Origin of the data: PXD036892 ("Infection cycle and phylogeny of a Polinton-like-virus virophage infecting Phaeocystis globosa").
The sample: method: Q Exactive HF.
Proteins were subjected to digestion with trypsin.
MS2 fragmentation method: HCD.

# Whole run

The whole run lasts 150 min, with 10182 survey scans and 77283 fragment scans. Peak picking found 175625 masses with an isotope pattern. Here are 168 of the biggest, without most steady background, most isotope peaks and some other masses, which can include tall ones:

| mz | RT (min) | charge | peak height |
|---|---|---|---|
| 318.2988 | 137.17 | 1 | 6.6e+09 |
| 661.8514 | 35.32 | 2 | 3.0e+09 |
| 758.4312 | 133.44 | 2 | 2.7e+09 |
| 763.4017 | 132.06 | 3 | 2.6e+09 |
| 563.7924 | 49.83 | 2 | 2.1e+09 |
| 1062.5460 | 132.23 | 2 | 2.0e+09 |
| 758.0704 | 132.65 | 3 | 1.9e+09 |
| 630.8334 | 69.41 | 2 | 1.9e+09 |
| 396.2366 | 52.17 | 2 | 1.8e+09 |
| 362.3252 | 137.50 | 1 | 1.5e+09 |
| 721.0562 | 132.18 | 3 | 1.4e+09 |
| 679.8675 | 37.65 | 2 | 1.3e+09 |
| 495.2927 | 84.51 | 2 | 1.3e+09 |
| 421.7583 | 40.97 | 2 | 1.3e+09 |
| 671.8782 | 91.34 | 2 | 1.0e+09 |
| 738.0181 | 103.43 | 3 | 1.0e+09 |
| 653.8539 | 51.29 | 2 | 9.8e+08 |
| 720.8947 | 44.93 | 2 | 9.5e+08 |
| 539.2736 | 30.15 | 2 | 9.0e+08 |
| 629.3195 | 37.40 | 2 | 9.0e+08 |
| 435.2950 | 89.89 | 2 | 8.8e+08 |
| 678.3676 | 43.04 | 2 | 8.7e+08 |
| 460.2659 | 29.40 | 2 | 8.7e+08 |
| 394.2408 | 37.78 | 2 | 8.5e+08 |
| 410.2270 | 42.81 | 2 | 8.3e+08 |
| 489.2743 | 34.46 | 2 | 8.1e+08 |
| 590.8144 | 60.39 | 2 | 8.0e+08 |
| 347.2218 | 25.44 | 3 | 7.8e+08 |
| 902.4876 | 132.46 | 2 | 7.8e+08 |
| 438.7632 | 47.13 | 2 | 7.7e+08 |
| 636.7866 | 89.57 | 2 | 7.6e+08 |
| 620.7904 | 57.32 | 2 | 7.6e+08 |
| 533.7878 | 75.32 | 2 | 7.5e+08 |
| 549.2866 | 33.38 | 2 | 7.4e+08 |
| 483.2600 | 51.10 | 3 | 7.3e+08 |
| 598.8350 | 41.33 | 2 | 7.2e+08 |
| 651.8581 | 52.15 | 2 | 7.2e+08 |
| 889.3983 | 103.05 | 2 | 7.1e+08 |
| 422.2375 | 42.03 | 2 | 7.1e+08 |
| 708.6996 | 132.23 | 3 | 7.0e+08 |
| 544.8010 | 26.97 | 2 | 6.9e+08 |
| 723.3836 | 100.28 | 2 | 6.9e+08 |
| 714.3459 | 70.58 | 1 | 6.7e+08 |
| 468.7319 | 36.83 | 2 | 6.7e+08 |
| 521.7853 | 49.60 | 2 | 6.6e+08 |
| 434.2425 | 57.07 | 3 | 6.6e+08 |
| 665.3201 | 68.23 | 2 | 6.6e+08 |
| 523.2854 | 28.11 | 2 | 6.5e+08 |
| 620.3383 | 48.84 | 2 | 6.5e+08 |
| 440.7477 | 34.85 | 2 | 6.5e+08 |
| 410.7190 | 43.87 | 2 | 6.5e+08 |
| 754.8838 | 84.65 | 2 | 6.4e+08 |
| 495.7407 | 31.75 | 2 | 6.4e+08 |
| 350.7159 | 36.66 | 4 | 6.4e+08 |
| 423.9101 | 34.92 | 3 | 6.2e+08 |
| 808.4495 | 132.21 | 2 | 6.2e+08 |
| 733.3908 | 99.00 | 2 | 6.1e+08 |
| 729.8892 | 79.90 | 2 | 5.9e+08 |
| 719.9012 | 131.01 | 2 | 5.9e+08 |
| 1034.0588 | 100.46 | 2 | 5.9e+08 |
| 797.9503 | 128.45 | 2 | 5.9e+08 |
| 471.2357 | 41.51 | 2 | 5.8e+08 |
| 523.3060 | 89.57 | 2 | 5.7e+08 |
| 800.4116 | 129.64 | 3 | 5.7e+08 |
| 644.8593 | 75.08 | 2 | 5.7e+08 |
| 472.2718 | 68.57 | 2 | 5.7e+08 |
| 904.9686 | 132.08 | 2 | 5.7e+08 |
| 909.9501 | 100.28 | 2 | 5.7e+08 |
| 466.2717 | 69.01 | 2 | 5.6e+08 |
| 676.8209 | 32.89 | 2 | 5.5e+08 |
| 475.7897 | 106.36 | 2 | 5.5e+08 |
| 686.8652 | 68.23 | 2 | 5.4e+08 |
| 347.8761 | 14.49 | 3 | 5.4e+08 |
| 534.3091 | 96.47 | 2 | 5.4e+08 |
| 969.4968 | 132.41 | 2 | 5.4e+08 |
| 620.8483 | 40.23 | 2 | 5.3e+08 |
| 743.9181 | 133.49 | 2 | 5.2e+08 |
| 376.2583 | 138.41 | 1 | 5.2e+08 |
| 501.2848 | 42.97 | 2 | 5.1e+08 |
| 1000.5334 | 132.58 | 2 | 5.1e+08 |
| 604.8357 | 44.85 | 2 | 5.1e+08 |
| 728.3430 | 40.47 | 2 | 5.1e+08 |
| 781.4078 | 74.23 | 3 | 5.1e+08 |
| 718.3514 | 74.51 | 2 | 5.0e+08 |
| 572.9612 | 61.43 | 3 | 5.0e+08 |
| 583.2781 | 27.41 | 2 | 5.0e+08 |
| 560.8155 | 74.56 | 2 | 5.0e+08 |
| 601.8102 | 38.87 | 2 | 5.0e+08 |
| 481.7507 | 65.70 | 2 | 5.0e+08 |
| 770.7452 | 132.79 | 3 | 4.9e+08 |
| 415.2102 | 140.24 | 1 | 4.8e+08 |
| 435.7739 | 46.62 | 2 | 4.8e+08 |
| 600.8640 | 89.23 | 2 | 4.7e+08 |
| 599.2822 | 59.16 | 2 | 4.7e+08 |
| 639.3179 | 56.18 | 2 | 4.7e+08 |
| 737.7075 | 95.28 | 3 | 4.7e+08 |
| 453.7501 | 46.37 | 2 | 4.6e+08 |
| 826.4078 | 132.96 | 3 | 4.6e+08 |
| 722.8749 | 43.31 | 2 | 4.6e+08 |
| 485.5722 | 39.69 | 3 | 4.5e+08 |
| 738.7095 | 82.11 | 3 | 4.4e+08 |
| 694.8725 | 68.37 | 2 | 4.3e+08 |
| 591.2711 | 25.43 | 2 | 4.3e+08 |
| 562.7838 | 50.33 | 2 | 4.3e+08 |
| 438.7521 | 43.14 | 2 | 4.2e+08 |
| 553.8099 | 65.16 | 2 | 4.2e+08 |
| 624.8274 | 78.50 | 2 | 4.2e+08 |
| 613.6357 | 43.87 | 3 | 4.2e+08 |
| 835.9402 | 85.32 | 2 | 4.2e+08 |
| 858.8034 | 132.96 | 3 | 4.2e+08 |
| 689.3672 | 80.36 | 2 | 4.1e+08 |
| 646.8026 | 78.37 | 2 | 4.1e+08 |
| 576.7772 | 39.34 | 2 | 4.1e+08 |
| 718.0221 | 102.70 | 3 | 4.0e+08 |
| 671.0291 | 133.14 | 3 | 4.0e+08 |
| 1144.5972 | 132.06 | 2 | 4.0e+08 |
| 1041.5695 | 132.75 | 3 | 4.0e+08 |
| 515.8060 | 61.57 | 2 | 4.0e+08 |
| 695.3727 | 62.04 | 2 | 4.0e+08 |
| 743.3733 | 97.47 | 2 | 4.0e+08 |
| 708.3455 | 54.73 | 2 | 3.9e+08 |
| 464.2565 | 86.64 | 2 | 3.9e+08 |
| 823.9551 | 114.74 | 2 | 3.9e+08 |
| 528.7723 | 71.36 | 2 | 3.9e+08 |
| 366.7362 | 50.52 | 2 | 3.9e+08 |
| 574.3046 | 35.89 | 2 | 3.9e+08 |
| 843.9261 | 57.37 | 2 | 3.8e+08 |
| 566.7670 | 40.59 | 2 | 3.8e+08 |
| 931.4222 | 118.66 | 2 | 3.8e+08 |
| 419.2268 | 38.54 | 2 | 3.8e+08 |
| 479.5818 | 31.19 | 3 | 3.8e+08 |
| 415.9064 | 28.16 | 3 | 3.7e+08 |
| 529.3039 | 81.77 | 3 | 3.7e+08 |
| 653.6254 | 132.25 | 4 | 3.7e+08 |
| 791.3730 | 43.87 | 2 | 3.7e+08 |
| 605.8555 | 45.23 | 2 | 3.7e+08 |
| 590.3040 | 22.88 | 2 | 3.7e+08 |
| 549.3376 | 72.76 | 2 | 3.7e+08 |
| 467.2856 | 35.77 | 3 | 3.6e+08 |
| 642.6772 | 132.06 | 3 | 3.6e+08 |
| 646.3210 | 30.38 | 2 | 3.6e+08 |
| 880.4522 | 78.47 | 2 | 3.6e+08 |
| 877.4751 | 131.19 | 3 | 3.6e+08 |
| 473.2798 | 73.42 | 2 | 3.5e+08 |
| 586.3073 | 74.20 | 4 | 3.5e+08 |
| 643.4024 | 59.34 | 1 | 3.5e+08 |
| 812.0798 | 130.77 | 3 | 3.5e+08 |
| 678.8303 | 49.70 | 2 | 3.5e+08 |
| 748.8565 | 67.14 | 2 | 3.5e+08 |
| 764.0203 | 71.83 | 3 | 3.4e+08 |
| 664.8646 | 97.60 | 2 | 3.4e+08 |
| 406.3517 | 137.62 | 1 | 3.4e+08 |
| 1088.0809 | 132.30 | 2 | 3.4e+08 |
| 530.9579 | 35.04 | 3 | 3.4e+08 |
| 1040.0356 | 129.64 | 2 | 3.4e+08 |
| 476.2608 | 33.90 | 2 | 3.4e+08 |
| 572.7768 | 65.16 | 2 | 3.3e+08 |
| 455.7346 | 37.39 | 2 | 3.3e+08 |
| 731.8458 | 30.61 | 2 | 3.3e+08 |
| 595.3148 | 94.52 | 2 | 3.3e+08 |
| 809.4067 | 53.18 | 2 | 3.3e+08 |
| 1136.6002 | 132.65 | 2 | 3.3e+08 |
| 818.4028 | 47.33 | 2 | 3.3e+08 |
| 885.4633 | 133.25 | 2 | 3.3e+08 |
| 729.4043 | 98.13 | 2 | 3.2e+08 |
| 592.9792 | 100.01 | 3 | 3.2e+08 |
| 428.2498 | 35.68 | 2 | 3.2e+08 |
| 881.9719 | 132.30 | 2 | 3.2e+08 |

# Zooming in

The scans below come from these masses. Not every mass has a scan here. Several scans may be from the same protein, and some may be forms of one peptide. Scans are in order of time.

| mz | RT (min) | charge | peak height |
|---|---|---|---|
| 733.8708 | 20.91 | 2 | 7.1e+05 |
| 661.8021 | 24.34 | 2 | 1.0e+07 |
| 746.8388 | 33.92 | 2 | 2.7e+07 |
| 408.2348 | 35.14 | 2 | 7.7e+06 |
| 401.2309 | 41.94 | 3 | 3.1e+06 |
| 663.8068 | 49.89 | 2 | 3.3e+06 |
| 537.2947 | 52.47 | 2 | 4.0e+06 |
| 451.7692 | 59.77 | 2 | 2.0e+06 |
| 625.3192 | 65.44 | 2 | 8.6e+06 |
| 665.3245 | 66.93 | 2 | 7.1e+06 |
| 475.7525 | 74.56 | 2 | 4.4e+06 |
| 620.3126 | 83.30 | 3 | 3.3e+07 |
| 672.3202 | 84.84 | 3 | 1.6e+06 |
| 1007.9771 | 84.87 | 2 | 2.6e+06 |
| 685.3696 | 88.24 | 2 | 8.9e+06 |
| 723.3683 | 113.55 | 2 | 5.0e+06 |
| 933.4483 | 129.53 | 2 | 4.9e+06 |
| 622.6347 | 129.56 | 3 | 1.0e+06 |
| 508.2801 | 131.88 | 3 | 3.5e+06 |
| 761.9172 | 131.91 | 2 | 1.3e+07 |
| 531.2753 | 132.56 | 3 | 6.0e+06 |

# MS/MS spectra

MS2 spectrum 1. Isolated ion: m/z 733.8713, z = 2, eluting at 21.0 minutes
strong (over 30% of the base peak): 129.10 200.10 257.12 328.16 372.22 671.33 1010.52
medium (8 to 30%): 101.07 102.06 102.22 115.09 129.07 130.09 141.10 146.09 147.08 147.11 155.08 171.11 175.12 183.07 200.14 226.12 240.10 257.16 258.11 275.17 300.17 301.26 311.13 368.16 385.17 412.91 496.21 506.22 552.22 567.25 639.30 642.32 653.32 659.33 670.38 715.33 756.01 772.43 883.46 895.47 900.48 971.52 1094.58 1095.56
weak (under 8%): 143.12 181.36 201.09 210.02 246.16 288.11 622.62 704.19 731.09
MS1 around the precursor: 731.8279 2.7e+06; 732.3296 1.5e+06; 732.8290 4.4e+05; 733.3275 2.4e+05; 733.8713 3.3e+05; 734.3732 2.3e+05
Peptide candidates: not identified

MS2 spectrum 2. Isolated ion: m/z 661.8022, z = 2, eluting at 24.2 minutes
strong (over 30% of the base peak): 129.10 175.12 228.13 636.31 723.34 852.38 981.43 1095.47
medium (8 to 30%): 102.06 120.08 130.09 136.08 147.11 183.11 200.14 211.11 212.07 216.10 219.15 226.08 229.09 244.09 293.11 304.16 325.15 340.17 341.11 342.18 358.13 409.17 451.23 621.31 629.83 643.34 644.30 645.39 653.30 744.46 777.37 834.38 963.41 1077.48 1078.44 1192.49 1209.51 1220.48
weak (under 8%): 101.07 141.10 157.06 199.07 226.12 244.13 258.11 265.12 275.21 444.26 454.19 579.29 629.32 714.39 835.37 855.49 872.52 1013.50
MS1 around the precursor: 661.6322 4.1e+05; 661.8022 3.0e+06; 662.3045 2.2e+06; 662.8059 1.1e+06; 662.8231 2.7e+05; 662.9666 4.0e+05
Peptide candidates:
  INNEESGQFER [near certain]
Peak assignments: 175.12 is y(1), 304.16 is y(2), 451.23 is y(3), 579.29 is y(4), 636.31 is y(5), 723.34 is y(6), 852.38 is y(7), 981.43 is y(8), 1095.47 is y(9), 1209.51 is y(10), 228.13 is b(2), 342.18 is b(3), 834.38 is y(7)-H2O, 963.41 is y(8)-H2O, 1078.44 is y(9)-NH3, 1192.49 is y(10)-NH3, 211.11 is b(2)-NH3, 325.15 is b(3)-NH3, 454.19 is b(4)-NH3, 200.14 is a(2), 216.10 is int(NE-CO), 226.08 is int(NE-H2O), 229.09 is int(NN), 244.09 is int(NE), 358.13 is int(NNE), 101.07 is Imm-Q, 102.06 is Imm-E, 120.08 is Imm-F

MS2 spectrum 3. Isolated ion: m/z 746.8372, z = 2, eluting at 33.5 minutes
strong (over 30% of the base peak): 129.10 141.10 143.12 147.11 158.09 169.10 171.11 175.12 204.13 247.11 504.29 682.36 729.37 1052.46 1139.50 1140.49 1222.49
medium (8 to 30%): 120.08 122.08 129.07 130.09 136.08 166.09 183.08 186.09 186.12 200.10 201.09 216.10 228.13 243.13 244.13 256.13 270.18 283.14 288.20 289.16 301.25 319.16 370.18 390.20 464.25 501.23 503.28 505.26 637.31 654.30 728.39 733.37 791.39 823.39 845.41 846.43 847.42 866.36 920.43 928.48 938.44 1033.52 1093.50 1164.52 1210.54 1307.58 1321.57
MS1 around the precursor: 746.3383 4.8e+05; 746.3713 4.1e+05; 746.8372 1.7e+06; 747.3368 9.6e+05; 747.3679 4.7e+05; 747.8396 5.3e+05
Peptide candidates:
  NAPASGGDNGFSVDGK [near certain]
Peak assignments: 147.11 is y(1), 204.13 is y(2), 319.16 is y(3), 505.26 is y(5), 823.39 is y(8), 1052.46 is y(11), 1139.50 is y(12), 1210.54 is y(13), 1307.58 is y(14), 654.30 is y(14)²⁺, 186.09 is b(2), 283.14 is b(3), 129.10 is y(1)-H2O, 130.09 is y(1)-NH3, 186.12 is y(2)-H2O, 158.09 is a(2), 216.10 is int(ASG), 256.13 is int(PAS), 120.08 is Imm-F

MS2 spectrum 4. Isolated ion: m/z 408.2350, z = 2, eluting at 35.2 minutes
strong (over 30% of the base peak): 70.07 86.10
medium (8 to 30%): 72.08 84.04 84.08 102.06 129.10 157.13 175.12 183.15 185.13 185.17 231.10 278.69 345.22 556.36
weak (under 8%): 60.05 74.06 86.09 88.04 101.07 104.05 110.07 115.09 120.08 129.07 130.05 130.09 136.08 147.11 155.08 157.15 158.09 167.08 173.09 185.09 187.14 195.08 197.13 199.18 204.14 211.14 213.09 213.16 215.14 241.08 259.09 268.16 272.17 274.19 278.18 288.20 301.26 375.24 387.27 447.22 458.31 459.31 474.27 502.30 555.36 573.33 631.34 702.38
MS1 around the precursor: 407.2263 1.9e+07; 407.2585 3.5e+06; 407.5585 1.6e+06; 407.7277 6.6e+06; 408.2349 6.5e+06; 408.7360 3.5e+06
Peptide candidates:
  LAEDLVR [very likely]
Peak assignments: 175.12 is y(1), 274.19 is y(2), 387.27 is y(3), 502.30 is y(4), 631.34 is y(5), 702.38 is y(6), 185.13 is b(2), 158.09 is y(1)-NH3, 157.13 is a(2), 185.17 is int(LV-CO), 213.16 is int(LV), 72.08 is Imm-V, 84.04 is Imm-E-H2O, 86.10 is Imm-L/I, 88.04 is Imm-D, 102.06 is Imm-E

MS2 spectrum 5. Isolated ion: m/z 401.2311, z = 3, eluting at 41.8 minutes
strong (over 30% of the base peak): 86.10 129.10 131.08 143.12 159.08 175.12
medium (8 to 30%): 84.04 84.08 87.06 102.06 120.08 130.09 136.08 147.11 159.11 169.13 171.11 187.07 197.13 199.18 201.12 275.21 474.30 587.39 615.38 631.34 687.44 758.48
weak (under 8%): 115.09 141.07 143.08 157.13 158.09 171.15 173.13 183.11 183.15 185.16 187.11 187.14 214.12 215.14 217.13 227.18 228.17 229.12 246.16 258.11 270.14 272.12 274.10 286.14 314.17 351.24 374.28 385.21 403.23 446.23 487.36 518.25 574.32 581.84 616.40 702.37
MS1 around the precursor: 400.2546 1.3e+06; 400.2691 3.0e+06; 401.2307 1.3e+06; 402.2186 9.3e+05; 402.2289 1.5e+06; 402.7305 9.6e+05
Peptide candidates:
  SADAVAAEIVKK [near certain]
Peak assignments: 147.11 is y(1), 275.21 is y(2), 374.28 is y(3), 487.36 is y(4), 616.40 is y(5), 687.44 is y(6), 758.48 is y(7), 159.08 is b(2), 274.10 is b(3), 129.10 is y(1)-H2O, 130.09 is y(1)-NH3, 141.07 is b(2)-H2O, 131.08 is a(2), 258.11 is int(ADA), 272.12 is int(AAE), 286.14 is int(DAV), 314.17 is int(AEI), 385.21 is int(AAEI), 84.04 is Imm-E-H2O, 84.08 is Imm-K-NH3, 86.10 is Imm-L/I, 102.06 is Imm-E

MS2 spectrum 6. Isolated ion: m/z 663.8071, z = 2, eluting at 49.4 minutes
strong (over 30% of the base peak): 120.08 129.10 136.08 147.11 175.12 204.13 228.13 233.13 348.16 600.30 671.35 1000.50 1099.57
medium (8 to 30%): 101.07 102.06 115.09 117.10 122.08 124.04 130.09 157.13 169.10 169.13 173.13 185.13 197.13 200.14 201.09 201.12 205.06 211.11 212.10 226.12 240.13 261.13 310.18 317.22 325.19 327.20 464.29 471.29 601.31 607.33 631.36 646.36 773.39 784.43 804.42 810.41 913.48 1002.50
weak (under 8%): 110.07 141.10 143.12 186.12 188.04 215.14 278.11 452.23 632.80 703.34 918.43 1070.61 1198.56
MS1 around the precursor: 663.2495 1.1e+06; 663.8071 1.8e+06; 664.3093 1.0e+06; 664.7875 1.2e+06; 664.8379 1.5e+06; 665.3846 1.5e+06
Peptide candidates:
  M[Oxidation]IDM[Oxidation]GFEPQVK [toss-up]
Peak assignments: 147.11 is y(1), 471.29 is y(4), 804.42 is y(7), 261.13 is b(2), 129.10 is y(1)-H2O, 130.09 is y(1)-NH3, 197.13 is b(2)-CH4SO, 233.13 is a(2), 348.16 is a(3), 101.07 is Imm-Q, 102.06 is Imm-E, 120.08 is Imm-F

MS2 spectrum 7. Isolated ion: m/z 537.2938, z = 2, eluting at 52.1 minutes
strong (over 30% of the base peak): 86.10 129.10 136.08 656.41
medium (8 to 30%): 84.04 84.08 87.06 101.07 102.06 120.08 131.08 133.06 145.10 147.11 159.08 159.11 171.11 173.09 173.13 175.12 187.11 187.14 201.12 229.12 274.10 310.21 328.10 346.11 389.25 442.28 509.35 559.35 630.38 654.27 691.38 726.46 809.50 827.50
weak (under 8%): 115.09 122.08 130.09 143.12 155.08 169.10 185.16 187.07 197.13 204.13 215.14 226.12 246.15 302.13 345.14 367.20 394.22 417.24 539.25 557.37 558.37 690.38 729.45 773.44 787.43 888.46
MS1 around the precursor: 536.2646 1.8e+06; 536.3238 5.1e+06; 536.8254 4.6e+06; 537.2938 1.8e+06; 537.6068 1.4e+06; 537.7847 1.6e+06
Compared with scan 5, the neutral mass is about 128.10 Da lighter. The peaks in common include that scan's b(2), b(3) and y(1). Shifted by that mass: scan 5's y(7) to 630.38 (y(6) here).
Peptide candidates:
  SADAVAAEIVK [near certain]
Peak assignments: 147.11 is y(1), 630.38 is y(6), 729.45 is y(7), 159.08 is b(2), 274.10 is b(3), 345.14 is b(4), 129.10 is y(1)-H2O, 130.09 is y(1)-NH3, 131.08 is a(2), 84.04 is Imm-E-H2O, 84.08 is Imm-K-NH3, 86.10 is Imm-L/I, 102.06 is Imm-E

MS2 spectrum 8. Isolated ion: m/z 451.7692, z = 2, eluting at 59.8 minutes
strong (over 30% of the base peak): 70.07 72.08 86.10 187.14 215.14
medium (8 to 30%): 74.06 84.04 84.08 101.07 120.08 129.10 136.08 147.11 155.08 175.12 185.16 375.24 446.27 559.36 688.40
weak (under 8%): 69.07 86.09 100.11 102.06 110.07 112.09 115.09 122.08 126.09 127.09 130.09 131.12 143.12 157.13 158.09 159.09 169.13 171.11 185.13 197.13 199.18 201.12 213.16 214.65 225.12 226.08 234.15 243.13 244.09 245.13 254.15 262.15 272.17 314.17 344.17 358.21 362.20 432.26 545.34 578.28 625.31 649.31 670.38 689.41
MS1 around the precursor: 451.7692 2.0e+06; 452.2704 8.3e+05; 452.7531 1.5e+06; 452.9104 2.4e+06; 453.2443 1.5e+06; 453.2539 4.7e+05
Peptide candidates:
  TLELAISR [near certain]
Peak assignments: 175.12 is y(1), 262.15 is y(2), 375.24 is y(3), 446.27 is y(4), 559.36 is y(5), 688.40 is y(6), 215.14 is b(2), 158.09 is y(1)-NH3, 245.13 is y(2)-NH3, 358.21 is y(3)-NH3, 670.38 is y(6)-H2O, 197.13 is b(2)-H2O, 74.06 is a(1), 187.14 is a(2), 157.13 is int(LA-CO), 185.13 is int(LA), 201.12 is int(IS), 225.12 is int(LE-H2O), 243.13 is int(LE), 314.17 is int(ELA), 84.04 is Imm-E-H2O, 86.10 is Imm-L/I, 102.06 is Imm-E, 112.09 is Imm-R-NH3

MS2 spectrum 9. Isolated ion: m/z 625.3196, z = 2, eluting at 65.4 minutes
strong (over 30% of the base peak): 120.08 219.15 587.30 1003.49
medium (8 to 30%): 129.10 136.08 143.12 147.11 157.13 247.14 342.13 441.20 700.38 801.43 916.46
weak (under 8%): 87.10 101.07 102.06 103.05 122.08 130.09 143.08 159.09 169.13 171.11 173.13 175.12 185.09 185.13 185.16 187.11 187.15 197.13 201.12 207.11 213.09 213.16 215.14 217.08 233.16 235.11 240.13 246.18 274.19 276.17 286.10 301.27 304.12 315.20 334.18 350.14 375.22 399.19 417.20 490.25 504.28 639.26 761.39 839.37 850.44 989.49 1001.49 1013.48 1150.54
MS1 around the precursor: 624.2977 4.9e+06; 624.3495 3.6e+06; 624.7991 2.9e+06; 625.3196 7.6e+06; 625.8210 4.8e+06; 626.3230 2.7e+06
Peptide candidates:
  VFSDTLPDEVK [near certain]
Peak assignments: 147.11 is y(1), 246.18 is y(2), 375.22 is y(3), 490.25 is y(4), 587.30 is y(5), 700.38 is y(6), 801.43 is y(7), 916.46 is y(8), 1003.49 is y(9), 247.14 is b(2), 334.18 is b(3), 129.10 is y(1)-H2O, 130.09 is y(1)-NH3, 219.15 is a(2), 185.09 is int(PD-CO), 197.13 is int(TL-H2O), 207.11 is int(FS-CO), 213.09 is int(PD), 215.14 is int(TL), 217.08 is int(DT), 235.11 is int(FS), 286.10 is int(SDT-H2O), 304.12 is int(SDT), 342.13 is int(PDE), 350.14 is int(FSD), 417.20 is int(SDTL), 441.20 is int(PDEV), 102.06 is Imm-E, 120.08 is Imm-F

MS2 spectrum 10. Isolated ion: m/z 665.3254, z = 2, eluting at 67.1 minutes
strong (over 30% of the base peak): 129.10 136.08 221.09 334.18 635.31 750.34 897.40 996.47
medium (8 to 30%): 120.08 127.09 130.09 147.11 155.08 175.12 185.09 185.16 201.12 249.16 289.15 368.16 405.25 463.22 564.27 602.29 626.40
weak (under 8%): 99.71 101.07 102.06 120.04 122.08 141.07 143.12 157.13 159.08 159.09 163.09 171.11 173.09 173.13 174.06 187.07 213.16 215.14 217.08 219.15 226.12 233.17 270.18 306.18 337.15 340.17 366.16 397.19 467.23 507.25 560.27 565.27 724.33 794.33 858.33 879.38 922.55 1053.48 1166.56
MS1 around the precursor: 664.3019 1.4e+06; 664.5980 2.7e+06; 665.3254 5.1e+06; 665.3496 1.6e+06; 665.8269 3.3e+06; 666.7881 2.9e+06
Peptide candidates: unknown

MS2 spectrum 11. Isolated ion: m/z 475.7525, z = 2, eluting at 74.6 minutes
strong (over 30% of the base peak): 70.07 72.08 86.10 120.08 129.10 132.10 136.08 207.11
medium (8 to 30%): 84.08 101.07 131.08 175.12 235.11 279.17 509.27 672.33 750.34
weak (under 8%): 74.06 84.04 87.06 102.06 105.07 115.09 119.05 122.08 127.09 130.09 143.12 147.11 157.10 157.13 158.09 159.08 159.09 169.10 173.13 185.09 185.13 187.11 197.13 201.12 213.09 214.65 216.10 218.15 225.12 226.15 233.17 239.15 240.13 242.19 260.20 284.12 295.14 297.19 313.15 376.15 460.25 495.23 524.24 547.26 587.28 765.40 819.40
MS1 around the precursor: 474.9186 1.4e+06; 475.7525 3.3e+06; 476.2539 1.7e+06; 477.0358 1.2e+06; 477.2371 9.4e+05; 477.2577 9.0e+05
Peptide candidates:
  KPAPDYFL [near certain]
Peak assignments: 132.10 is y(1), 279.17 is y(2), 226.15 is b(2), 297.19 is b(3), 509.27 is b(5), 672.33 is b(6), 819.40 is b(7), 169.10 is int(PA), 185.09 is int(PD-CO), 213.09 is int(PD), 284.12 is int(APD), 376.15 is int(PDY), 70.07 is Imm-P, 84.08 is Imm-K-NH3, 86.10 is Imm-L/I, 120.08 is Imm-F, 136.08 is Imm-Y

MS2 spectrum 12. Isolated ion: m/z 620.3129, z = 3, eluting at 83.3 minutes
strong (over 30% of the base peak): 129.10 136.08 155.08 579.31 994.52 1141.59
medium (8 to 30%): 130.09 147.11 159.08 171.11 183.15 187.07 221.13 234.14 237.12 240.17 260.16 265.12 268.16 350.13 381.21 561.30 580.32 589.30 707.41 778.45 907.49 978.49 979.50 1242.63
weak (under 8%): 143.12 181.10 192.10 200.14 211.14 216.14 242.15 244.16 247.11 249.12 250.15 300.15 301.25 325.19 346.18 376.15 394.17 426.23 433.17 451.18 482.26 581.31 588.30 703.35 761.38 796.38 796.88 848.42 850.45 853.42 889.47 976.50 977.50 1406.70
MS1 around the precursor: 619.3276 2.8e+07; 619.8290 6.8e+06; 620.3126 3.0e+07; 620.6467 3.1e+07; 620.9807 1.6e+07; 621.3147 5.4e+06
Peptide candidates: unknown

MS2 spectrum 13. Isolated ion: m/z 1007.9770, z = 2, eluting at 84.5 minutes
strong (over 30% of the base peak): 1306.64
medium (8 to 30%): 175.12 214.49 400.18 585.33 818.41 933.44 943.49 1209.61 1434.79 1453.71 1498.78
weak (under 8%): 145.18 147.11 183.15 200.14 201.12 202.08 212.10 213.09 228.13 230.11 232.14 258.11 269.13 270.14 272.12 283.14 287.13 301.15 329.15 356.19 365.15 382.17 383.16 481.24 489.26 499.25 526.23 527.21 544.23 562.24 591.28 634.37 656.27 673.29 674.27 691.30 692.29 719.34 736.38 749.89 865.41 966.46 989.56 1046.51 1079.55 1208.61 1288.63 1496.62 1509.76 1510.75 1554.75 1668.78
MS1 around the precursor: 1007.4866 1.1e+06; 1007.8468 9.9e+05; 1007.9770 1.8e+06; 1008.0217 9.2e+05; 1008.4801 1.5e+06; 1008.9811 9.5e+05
Peptide candidates:
  SSTANTFPYIDVQNSNTR [near certain]
Peak assignments: 175.12 is y(1), 591.28 is y(5), 719.34 is y(6), 818.41 is y(7), 933.44 is y(8), 1046.51 is y(9), 1209.61 is y(10), 1306.64 is y(11), 1453.71 is y(12), 1554.75 is y(13), 1668.78 is y(14), 562.24 is b(6), 1288.63 is y(11)-H2O, 258.11 is b(3)-H2O, 329.15 is b(4)-H2O, 544.23 is b(6)-H2O, 691.30 is b(7)-H2O, 692.29 is b(7)-NH3, 200.14 is int(VQ-CO), 202.08 is int(NS), 228.13 is int(VQ), 269.13 is int(TAN-H2O), 287.13 is int(TAN)

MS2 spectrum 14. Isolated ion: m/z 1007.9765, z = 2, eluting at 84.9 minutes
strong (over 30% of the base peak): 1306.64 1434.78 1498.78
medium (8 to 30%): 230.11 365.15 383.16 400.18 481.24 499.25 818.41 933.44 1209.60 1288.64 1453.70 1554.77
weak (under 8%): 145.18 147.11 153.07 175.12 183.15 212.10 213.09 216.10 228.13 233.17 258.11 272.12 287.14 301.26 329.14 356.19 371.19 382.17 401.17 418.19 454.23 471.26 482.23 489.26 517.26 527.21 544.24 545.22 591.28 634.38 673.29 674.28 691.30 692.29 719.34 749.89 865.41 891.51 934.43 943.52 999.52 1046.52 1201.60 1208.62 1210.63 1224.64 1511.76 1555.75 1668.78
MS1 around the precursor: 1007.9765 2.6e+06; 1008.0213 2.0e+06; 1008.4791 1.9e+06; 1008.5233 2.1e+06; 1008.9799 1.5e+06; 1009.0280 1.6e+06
Same precursor as scan 13 and at about the same time. Recurring here: scan 13's y(7), y(8), y(9), y(10), y(11), y(12), y(13) and y(14).
Peptide candidates:
  SSTANTFPYIDVQNSNTR [near certain]
Peak assignments: 175.12 is y(1), 591.28 is y(5), 719.34 is y(6), 818.41 is y(7), 933.44 is y(8), 1046.52 is y(9), 1209.60 is y(10), 1306.64 is y(11), 1453.70 is y(12), 1554.77 is y(13), 1668.78 is y(14), 1288.64 is y(11)-H2O, 258.11 is b(3)-H2O, 329.14 is b(4)-H2O, 544.24 is b(6)-H2O, 545.22 is b(6)-NH3, 691.30 is b(7)-H2O, 692.29 is b(7)-NH3, 216.10 is int(NT), 228.13 is int(VQ), 287.14 is int(TAN)

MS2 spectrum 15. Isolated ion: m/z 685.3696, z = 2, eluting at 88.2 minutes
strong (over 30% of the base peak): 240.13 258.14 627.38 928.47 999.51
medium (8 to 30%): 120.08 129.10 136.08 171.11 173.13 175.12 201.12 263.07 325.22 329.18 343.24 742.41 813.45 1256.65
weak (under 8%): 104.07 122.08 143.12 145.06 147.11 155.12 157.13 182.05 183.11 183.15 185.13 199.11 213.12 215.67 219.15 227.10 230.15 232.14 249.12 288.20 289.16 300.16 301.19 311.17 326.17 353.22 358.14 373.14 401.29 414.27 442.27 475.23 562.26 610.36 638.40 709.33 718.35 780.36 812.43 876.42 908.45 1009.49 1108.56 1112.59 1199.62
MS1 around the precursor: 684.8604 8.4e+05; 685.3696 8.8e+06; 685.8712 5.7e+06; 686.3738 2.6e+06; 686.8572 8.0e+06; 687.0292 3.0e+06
Peptide candidates:
  IGSLADADPELLR [near certain]
Peak assignments: 175.12 is y(1), 288.20 is y(2), 401.29 is y(3), 627.38 is y(5), 742.41 is y(6), 813.45 is y(7), 928.47 is y(8), 999.51 is y(9), 1112.59 is y(10), 1199.62 is y(11), 1256.65 is y(12), 171.11 is b(2), 258.14 is b(3), 442.27 is b(5), 610.36 is y(5)-NH3, 240.13 is b(3)-H2O, 353.22 is b(4)-H2O, 143.12 is a(2), 230.15 is a(3), 414.27 is a(5), 145.06 is int(GS), 157.13 is int(LA-CO), 173.13 is int(SL-CO), 183.11 is int(SL-H2O), 185.13 is int(LA), 199.11 is int(PE-CO), 201.12 is int(SL), 227.10 is int(PE), 300.16 is int(LAD), 329.18 is int(GSLA), 373.14 is int(ADAD)

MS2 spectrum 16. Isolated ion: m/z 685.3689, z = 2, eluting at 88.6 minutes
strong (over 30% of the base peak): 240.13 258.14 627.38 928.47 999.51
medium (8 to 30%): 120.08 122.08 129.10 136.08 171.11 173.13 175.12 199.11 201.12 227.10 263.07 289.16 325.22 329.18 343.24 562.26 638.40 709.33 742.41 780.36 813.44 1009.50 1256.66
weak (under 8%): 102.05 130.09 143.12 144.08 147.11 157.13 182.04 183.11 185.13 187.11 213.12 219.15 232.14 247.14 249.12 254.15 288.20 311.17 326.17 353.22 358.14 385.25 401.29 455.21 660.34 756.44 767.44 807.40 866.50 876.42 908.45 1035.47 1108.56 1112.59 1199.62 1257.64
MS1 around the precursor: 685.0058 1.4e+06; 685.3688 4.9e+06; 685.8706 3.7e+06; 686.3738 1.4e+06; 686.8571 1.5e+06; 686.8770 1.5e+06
The same precursor as scan 15 and at about the same time. The peaks in common include scan 15's y(5), y(6), y(7), y(8), y(9), y(10), y(11) and y(12).
Peptide candidates:
  IGSLADADPELLR [near certain]
Peak assignments: 175.12 is y(1), 288.20 is y(2), 401.29 is y(3), 627.38 is y(5), 742.41 is y(6), 813.44 is y(7), 928.47 is y(8), 999.51 is y(9), 1112.59 is y(10), 1199.62 is y(11), 1256.66 is y(12), 171.11 is b(2), 258.14 is b(3), 240.13 is b(3)-H2O, 353.22 is b(4)-H2O, 143.12 is a(2), 157.13 is int(LA-CO), 173.13 is int(SL-CO), 183.11 is int(SL-H2O), 185.13 is int(LA), 199.11 is int(PE-CO), 201.12 is int(SL), 227.10 is int(PE), 329.18 is int(GSLA), 455.21 is int(DPEL), 102.05 is Imm-E

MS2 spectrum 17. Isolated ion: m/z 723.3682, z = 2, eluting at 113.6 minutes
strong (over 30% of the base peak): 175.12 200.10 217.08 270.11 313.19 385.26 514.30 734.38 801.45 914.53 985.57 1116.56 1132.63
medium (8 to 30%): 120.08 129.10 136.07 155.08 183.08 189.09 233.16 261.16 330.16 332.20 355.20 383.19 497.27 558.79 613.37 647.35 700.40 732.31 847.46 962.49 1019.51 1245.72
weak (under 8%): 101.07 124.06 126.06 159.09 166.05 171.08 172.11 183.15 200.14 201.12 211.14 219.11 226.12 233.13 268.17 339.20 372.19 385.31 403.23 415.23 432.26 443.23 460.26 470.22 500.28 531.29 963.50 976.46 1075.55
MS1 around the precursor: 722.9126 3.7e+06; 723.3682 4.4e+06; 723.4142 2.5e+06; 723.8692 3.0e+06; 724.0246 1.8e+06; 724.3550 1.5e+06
Peptide candidates:
  SELPGDLSFDPLR [near certain]
Peak assignments: 175.12 is y(1), 385.26 is y(3), 500.28 is y(4), 647.35 is y(5), 734.38 is y(6), 847.46 is y(7), 962.49 is y(8), 1019.51 is y(9), 1116.56 is y(10), 558.79 is y(10)²⁺, 217.08 is b(2), 330.16 is b(3), 415.23 is y(7)-H2O²⁺, 189.09 is a(2), 155.08 is int(PG), 183.15 is int(LP-CO), 201.12 is int(LS), 211.14 is int(LP), 268.17 is int(LPG), 270.11 is int(PGD), 383.19 is int(LPGD), 470.22 is int(PGDLS), 120.08 is Imm-F

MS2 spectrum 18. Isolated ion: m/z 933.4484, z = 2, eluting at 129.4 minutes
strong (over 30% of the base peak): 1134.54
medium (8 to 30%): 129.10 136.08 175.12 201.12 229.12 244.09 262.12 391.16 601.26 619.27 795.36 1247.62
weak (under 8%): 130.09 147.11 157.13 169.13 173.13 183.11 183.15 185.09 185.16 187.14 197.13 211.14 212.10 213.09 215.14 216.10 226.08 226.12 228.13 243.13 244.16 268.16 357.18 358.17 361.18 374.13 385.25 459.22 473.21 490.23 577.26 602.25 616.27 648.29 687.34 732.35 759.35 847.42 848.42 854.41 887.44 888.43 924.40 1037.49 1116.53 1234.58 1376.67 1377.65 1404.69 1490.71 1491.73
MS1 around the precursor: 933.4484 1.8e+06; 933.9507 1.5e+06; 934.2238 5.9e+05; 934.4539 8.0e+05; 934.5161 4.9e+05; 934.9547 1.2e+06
Peptide candidates:
  EVFNELPLEFASEADR [near certain]
Peak assignments: 175.12 is y(1), 361.18 is y(3), 577.26 is y(5), 648.29 is y(6), 795.36 is y(7), 924.40 is y(8), 1037.49 is y(9), 1134.54 is y(10), 1247.62 is y(11), 1490.71 is y(13), 229.12 is b(2), 490.23 is b(4), 619.27 is b(5), 732.35 is b(6), 1376.67 is b(12), 1116.53 is y(10)-H2O, 358.17 is b(3)-H2O, 473.21 is b(4)-NH3, 601.26 is b(5)-H2O, 201.12 is a(2), 183.15 is int(LP-CO), 211.14 is int(LP), 215.14 is int(EL-CO), 216.10 is int(NE-CO), 226.08 is int(NE-H2O), 243.13 is int(EL), 244.09 is int(NE), 262.12 is int(FN), 357.18 is int(NEL), 391.16 is int(FNE)

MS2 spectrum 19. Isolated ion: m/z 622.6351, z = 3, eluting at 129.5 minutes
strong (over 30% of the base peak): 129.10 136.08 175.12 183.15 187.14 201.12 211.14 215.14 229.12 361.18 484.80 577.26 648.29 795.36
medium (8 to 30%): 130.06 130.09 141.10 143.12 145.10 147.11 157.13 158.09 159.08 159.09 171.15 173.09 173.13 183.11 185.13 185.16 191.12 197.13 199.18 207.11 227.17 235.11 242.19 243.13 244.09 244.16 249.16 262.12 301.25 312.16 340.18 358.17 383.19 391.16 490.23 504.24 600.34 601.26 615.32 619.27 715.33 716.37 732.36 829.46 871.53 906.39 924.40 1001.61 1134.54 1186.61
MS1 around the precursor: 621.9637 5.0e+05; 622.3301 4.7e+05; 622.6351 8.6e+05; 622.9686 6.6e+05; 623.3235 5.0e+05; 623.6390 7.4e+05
The same neutral mass as scan 18, at another charge and at about the same time. Recurring here: scan 18's b(6), y(1), y(3), y(5), y(6), y(7), y(8) and y(10).
Peptide candidates:
  EVFNELPLEFASEADR [near certain]
Peak assignments: 175.12 is y(1), 361.18 is y(3), 577.26 is y(5), 648.29 is y(6), 795.36 is y(7), 924.40 is y(8), 1134.54 is y(10), 229.12 is b(2), 490.23 is b(4), 619.27 is b(5), 732.36 is b(6), 158.09 is y(1)-NH3, 906.39 is y(8)-H2O, 615.32 is y(11)-H2O²⁺, 358.17 is b(3)-H2O, 601.26 is b(5)-H2O, 715.33 is b(6)-NH3, 201.12 is a(2), 340.18 is int(ELP), 391.16 is int(FNE), 504.24 is int(FNEL)

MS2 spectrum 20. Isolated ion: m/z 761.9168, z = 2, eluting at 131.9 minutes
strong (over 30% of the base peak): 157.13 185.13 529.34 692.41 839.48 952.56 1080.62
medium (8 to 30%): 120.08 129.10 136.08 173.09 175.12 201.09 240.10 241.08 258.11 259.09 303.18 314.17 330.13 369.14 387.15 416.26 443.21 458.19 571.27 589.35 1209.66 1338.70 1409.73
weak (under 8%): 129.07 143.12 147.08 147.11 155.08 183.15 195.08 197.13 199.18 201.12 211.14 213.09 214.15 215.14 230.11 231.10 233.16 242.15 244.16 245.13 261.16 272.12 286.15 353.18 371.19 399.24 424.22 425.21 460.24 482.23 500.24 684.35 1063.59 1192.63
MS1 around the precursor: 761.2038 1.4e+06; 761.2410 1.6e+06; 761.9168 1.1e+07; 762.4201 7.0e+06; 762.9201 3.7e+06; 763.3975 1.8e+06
Peptide candidates:
  IAEEQLFYLLQR [near certain]
Peak assignments: 175.12 is y(1), 303.18 is y(2), 416.26 is y(3), 529.34 is y(4), 692.41 is y(5), 839.48 is y(6), 952.56 is y(7), 1080.62 is y(8), 1209.66 is y(9), 1338.70 is y(10), 1409.73 is y(11), 185.13 is b(2), 314.17 is b(3), 443.21 is b(4), 571.27 is b(5), 684.35 is b(6), 286.15 is y(2)-NH3, 399.24 is y(3)-NH3, 1063.59 is y(8)-NH3, 1192.63 is y(9)-NH3, 425.21 is b(4)-H2O, 157.13 is a(2), 173.09 is int(AE-CO), 201.09 is int(AE), 214.15 is int(QL-CO), 230.11 is int(EQ-CO), 231.10 is int(EE-CO), 233.16 is int(LF-CO), 240.10 is int(EQ-H2O), 241.08 is int(EE-H2O), 242.15 is int(QL), 258.11 is int(EQ), 259.09 is int(EE), 261.16 is int(LF), 330.13 is int(AEE), 353.18 is int(EQL-H2O), 369.14 is int(EEQ-H2O), 371.19 is int(EQL), 387.15 is int(EEQ), 424.22 is int(LFY), 458.19 is int(AEEQ), 120.08 is Imm-F, 136.08 is Imm-Y

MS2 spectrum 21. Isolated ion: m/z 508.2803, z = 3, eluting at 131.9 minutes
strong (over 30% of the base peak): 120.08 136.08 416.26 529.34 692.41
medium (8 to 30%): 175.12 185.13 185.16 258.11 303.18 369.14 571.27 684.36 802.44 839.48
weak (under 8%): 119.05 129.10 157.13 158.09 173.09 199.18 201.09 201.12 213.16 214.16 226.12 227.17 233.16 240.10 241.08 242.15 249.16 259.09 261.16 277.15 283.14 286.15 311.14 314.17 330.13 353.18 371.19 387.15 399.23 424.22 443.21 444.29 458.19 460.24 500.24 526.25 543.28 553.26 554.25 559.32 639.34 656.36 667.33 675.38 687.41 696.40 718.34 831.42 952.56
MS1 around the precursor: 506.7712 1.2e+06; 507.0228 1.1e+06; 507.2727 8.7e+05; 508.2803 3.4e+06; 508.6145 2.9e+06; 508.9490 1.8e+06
The same neutral mass as scan 20, at another charge and at about the same time. Shared peaks include that scan's b(6), y(1), y(2), y(3), y(4), y(5), y(6) and y(7).
Peptide candidates:
  IAEEQLFYLLQR [near certain]
Peak assignments: 175.12 is y(1), 303.18 is y(2), 416.26 is y(3), 529.34 is y(4), 692.41 is y(5), 839.48 is y(6), 952.56 is y(7), 185.13 is b(2), 314.17 is b(3), 443.21 is b(4), 571.27 is b(5), 684.36 is b(6), 831.42 is b(7), 158.09 is y(1)-NH3, 286.15 is y(2)-NH3, 399.23 is y(3)-NH3, 675.38 is y(5)-NH3, 553.26 is b(5)-H2O, 554.25 is b(5)-NH3, 667.33 is b(6)-NH3, 157.13 is a(2), 543.28 is a(5), 656.36 is a(6), 173.09 is int(AE-CO), 199.18 is int(LL-CO), 201.09 is int(AE), 214.16 is int(QL-CO), 227.17 is int(LL), 233.16 is int(LF-CO), 240.10 is int(EQ-H2O), 241.08 is int(EE-H2O), 242.15 is int(QL), 249.16 is int(YL-CO), 258.11 is int(EQ), 259.09 is int(EE), 261.16 is int(LF), 277.15 is int(YL), 283.14 is int(FY-CO), 311.14 is int(FY), 330.13 is int(AEE), 353.18 is int(EQL-H2O), 369.14 is int(EEQ-H2O), 371.19 is int(EQL), 387.15 is int(EEQ), 424.22 is int(LFY), 458.19 is int(AEEQ), 500.24 is int(EEQL), 120.08 is Imm-F, 136.08 is Imm-Y

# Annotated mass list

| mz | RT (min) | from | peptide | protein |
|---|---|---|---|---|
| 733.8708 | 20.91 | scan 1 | not assigned | - |
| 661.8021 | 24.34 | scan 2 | INNEESGQFER | ycf24 |
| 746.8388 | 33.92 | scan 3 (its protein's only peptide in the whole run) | NAPASGGDNGFSVDGK | Replication protein A C-terminal domain-containing protein (A0A7S0HR69) (rests on one peptide) |
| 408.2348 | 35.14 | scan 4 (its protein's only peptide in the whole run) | LAEDLVR | Uncharacterized protein (A0A7S0I0U9) (rests on one peptide) |
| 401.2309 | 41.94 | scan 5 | SADAVAAEIVKK | (d)CMP kinase (A0A7S0NGT6) |
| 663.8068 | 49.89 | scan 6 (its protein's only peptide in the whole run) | M[Oxidation]IDM[Oxidation]GFEPQVK (only a guess) | RNA helicase (A0A7S0NDR8), if the peptide is right (rests on one peptide) |
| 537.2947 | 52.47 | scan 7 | SADAVAAEIVK | (d)CMP kinase (A0A7S0NGT6) |
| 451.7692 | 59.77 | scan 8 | TLELAISR | Uncharacterized protein (A0A7S0NEY2) |
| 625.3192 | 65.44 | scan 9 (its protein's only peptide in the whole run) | VFSDTLPDEVK | ATP-grasp domain-containing protein (A0A7S0NEY9) (rests on one peptide) |
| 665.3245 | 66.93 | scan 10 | not assigned | - |
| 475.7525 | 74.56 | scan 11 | KPAPDYFL | Serine/threonine-protein phosphatase (A0A7S0F3J0) |
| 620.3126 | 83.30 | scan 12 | not assigned | - |
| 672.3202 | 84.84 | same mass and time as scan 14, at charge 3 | SSTANTFPYIDVQNSNTR | ycf24 |
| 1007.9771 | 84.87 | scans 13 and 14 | SSTANTFPYIDVQNSNTR | ycf24 |
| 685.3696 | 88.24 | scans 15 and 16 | IGSLADADPELLR | ycf24 |
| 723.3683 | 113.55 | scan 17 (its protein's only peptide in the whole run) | SELPGDLSFDPLR | Uncharacterized protein (A0A7S0NG01) (rests on one peptide) |
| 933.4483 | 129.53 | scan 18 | EVFNELPLEFASEADR | ycf24 |
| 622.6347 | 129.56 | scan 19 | EVFNELPLEFASEADR | ycf24 |
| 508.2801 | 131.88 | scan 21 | IAEEQLFYLLQR | ycf24 |
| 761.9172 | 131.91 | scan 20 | IAEEQLFYLLQR | ycf24 |
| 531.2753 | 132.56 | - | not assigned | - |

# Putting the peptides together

- Scans 2, 13, 14, 15, 16, 18, 19, 20 and 21: 5 peptides of Putative ABC transporter (ycf24, R9ZVF9, Phaeocystis globosa). These scans cover residues 100-112, 217-227, 404-421, 431-442 and 460-475 of its 486 residues.
- Scans 5 and 7: 2 peptides of (d)CMP kinase (PANT1444_LOCUS21835, A0A7S0NGT6, Phaeocystis antarctica). These scans cover residues 21-32 of its 251 residues.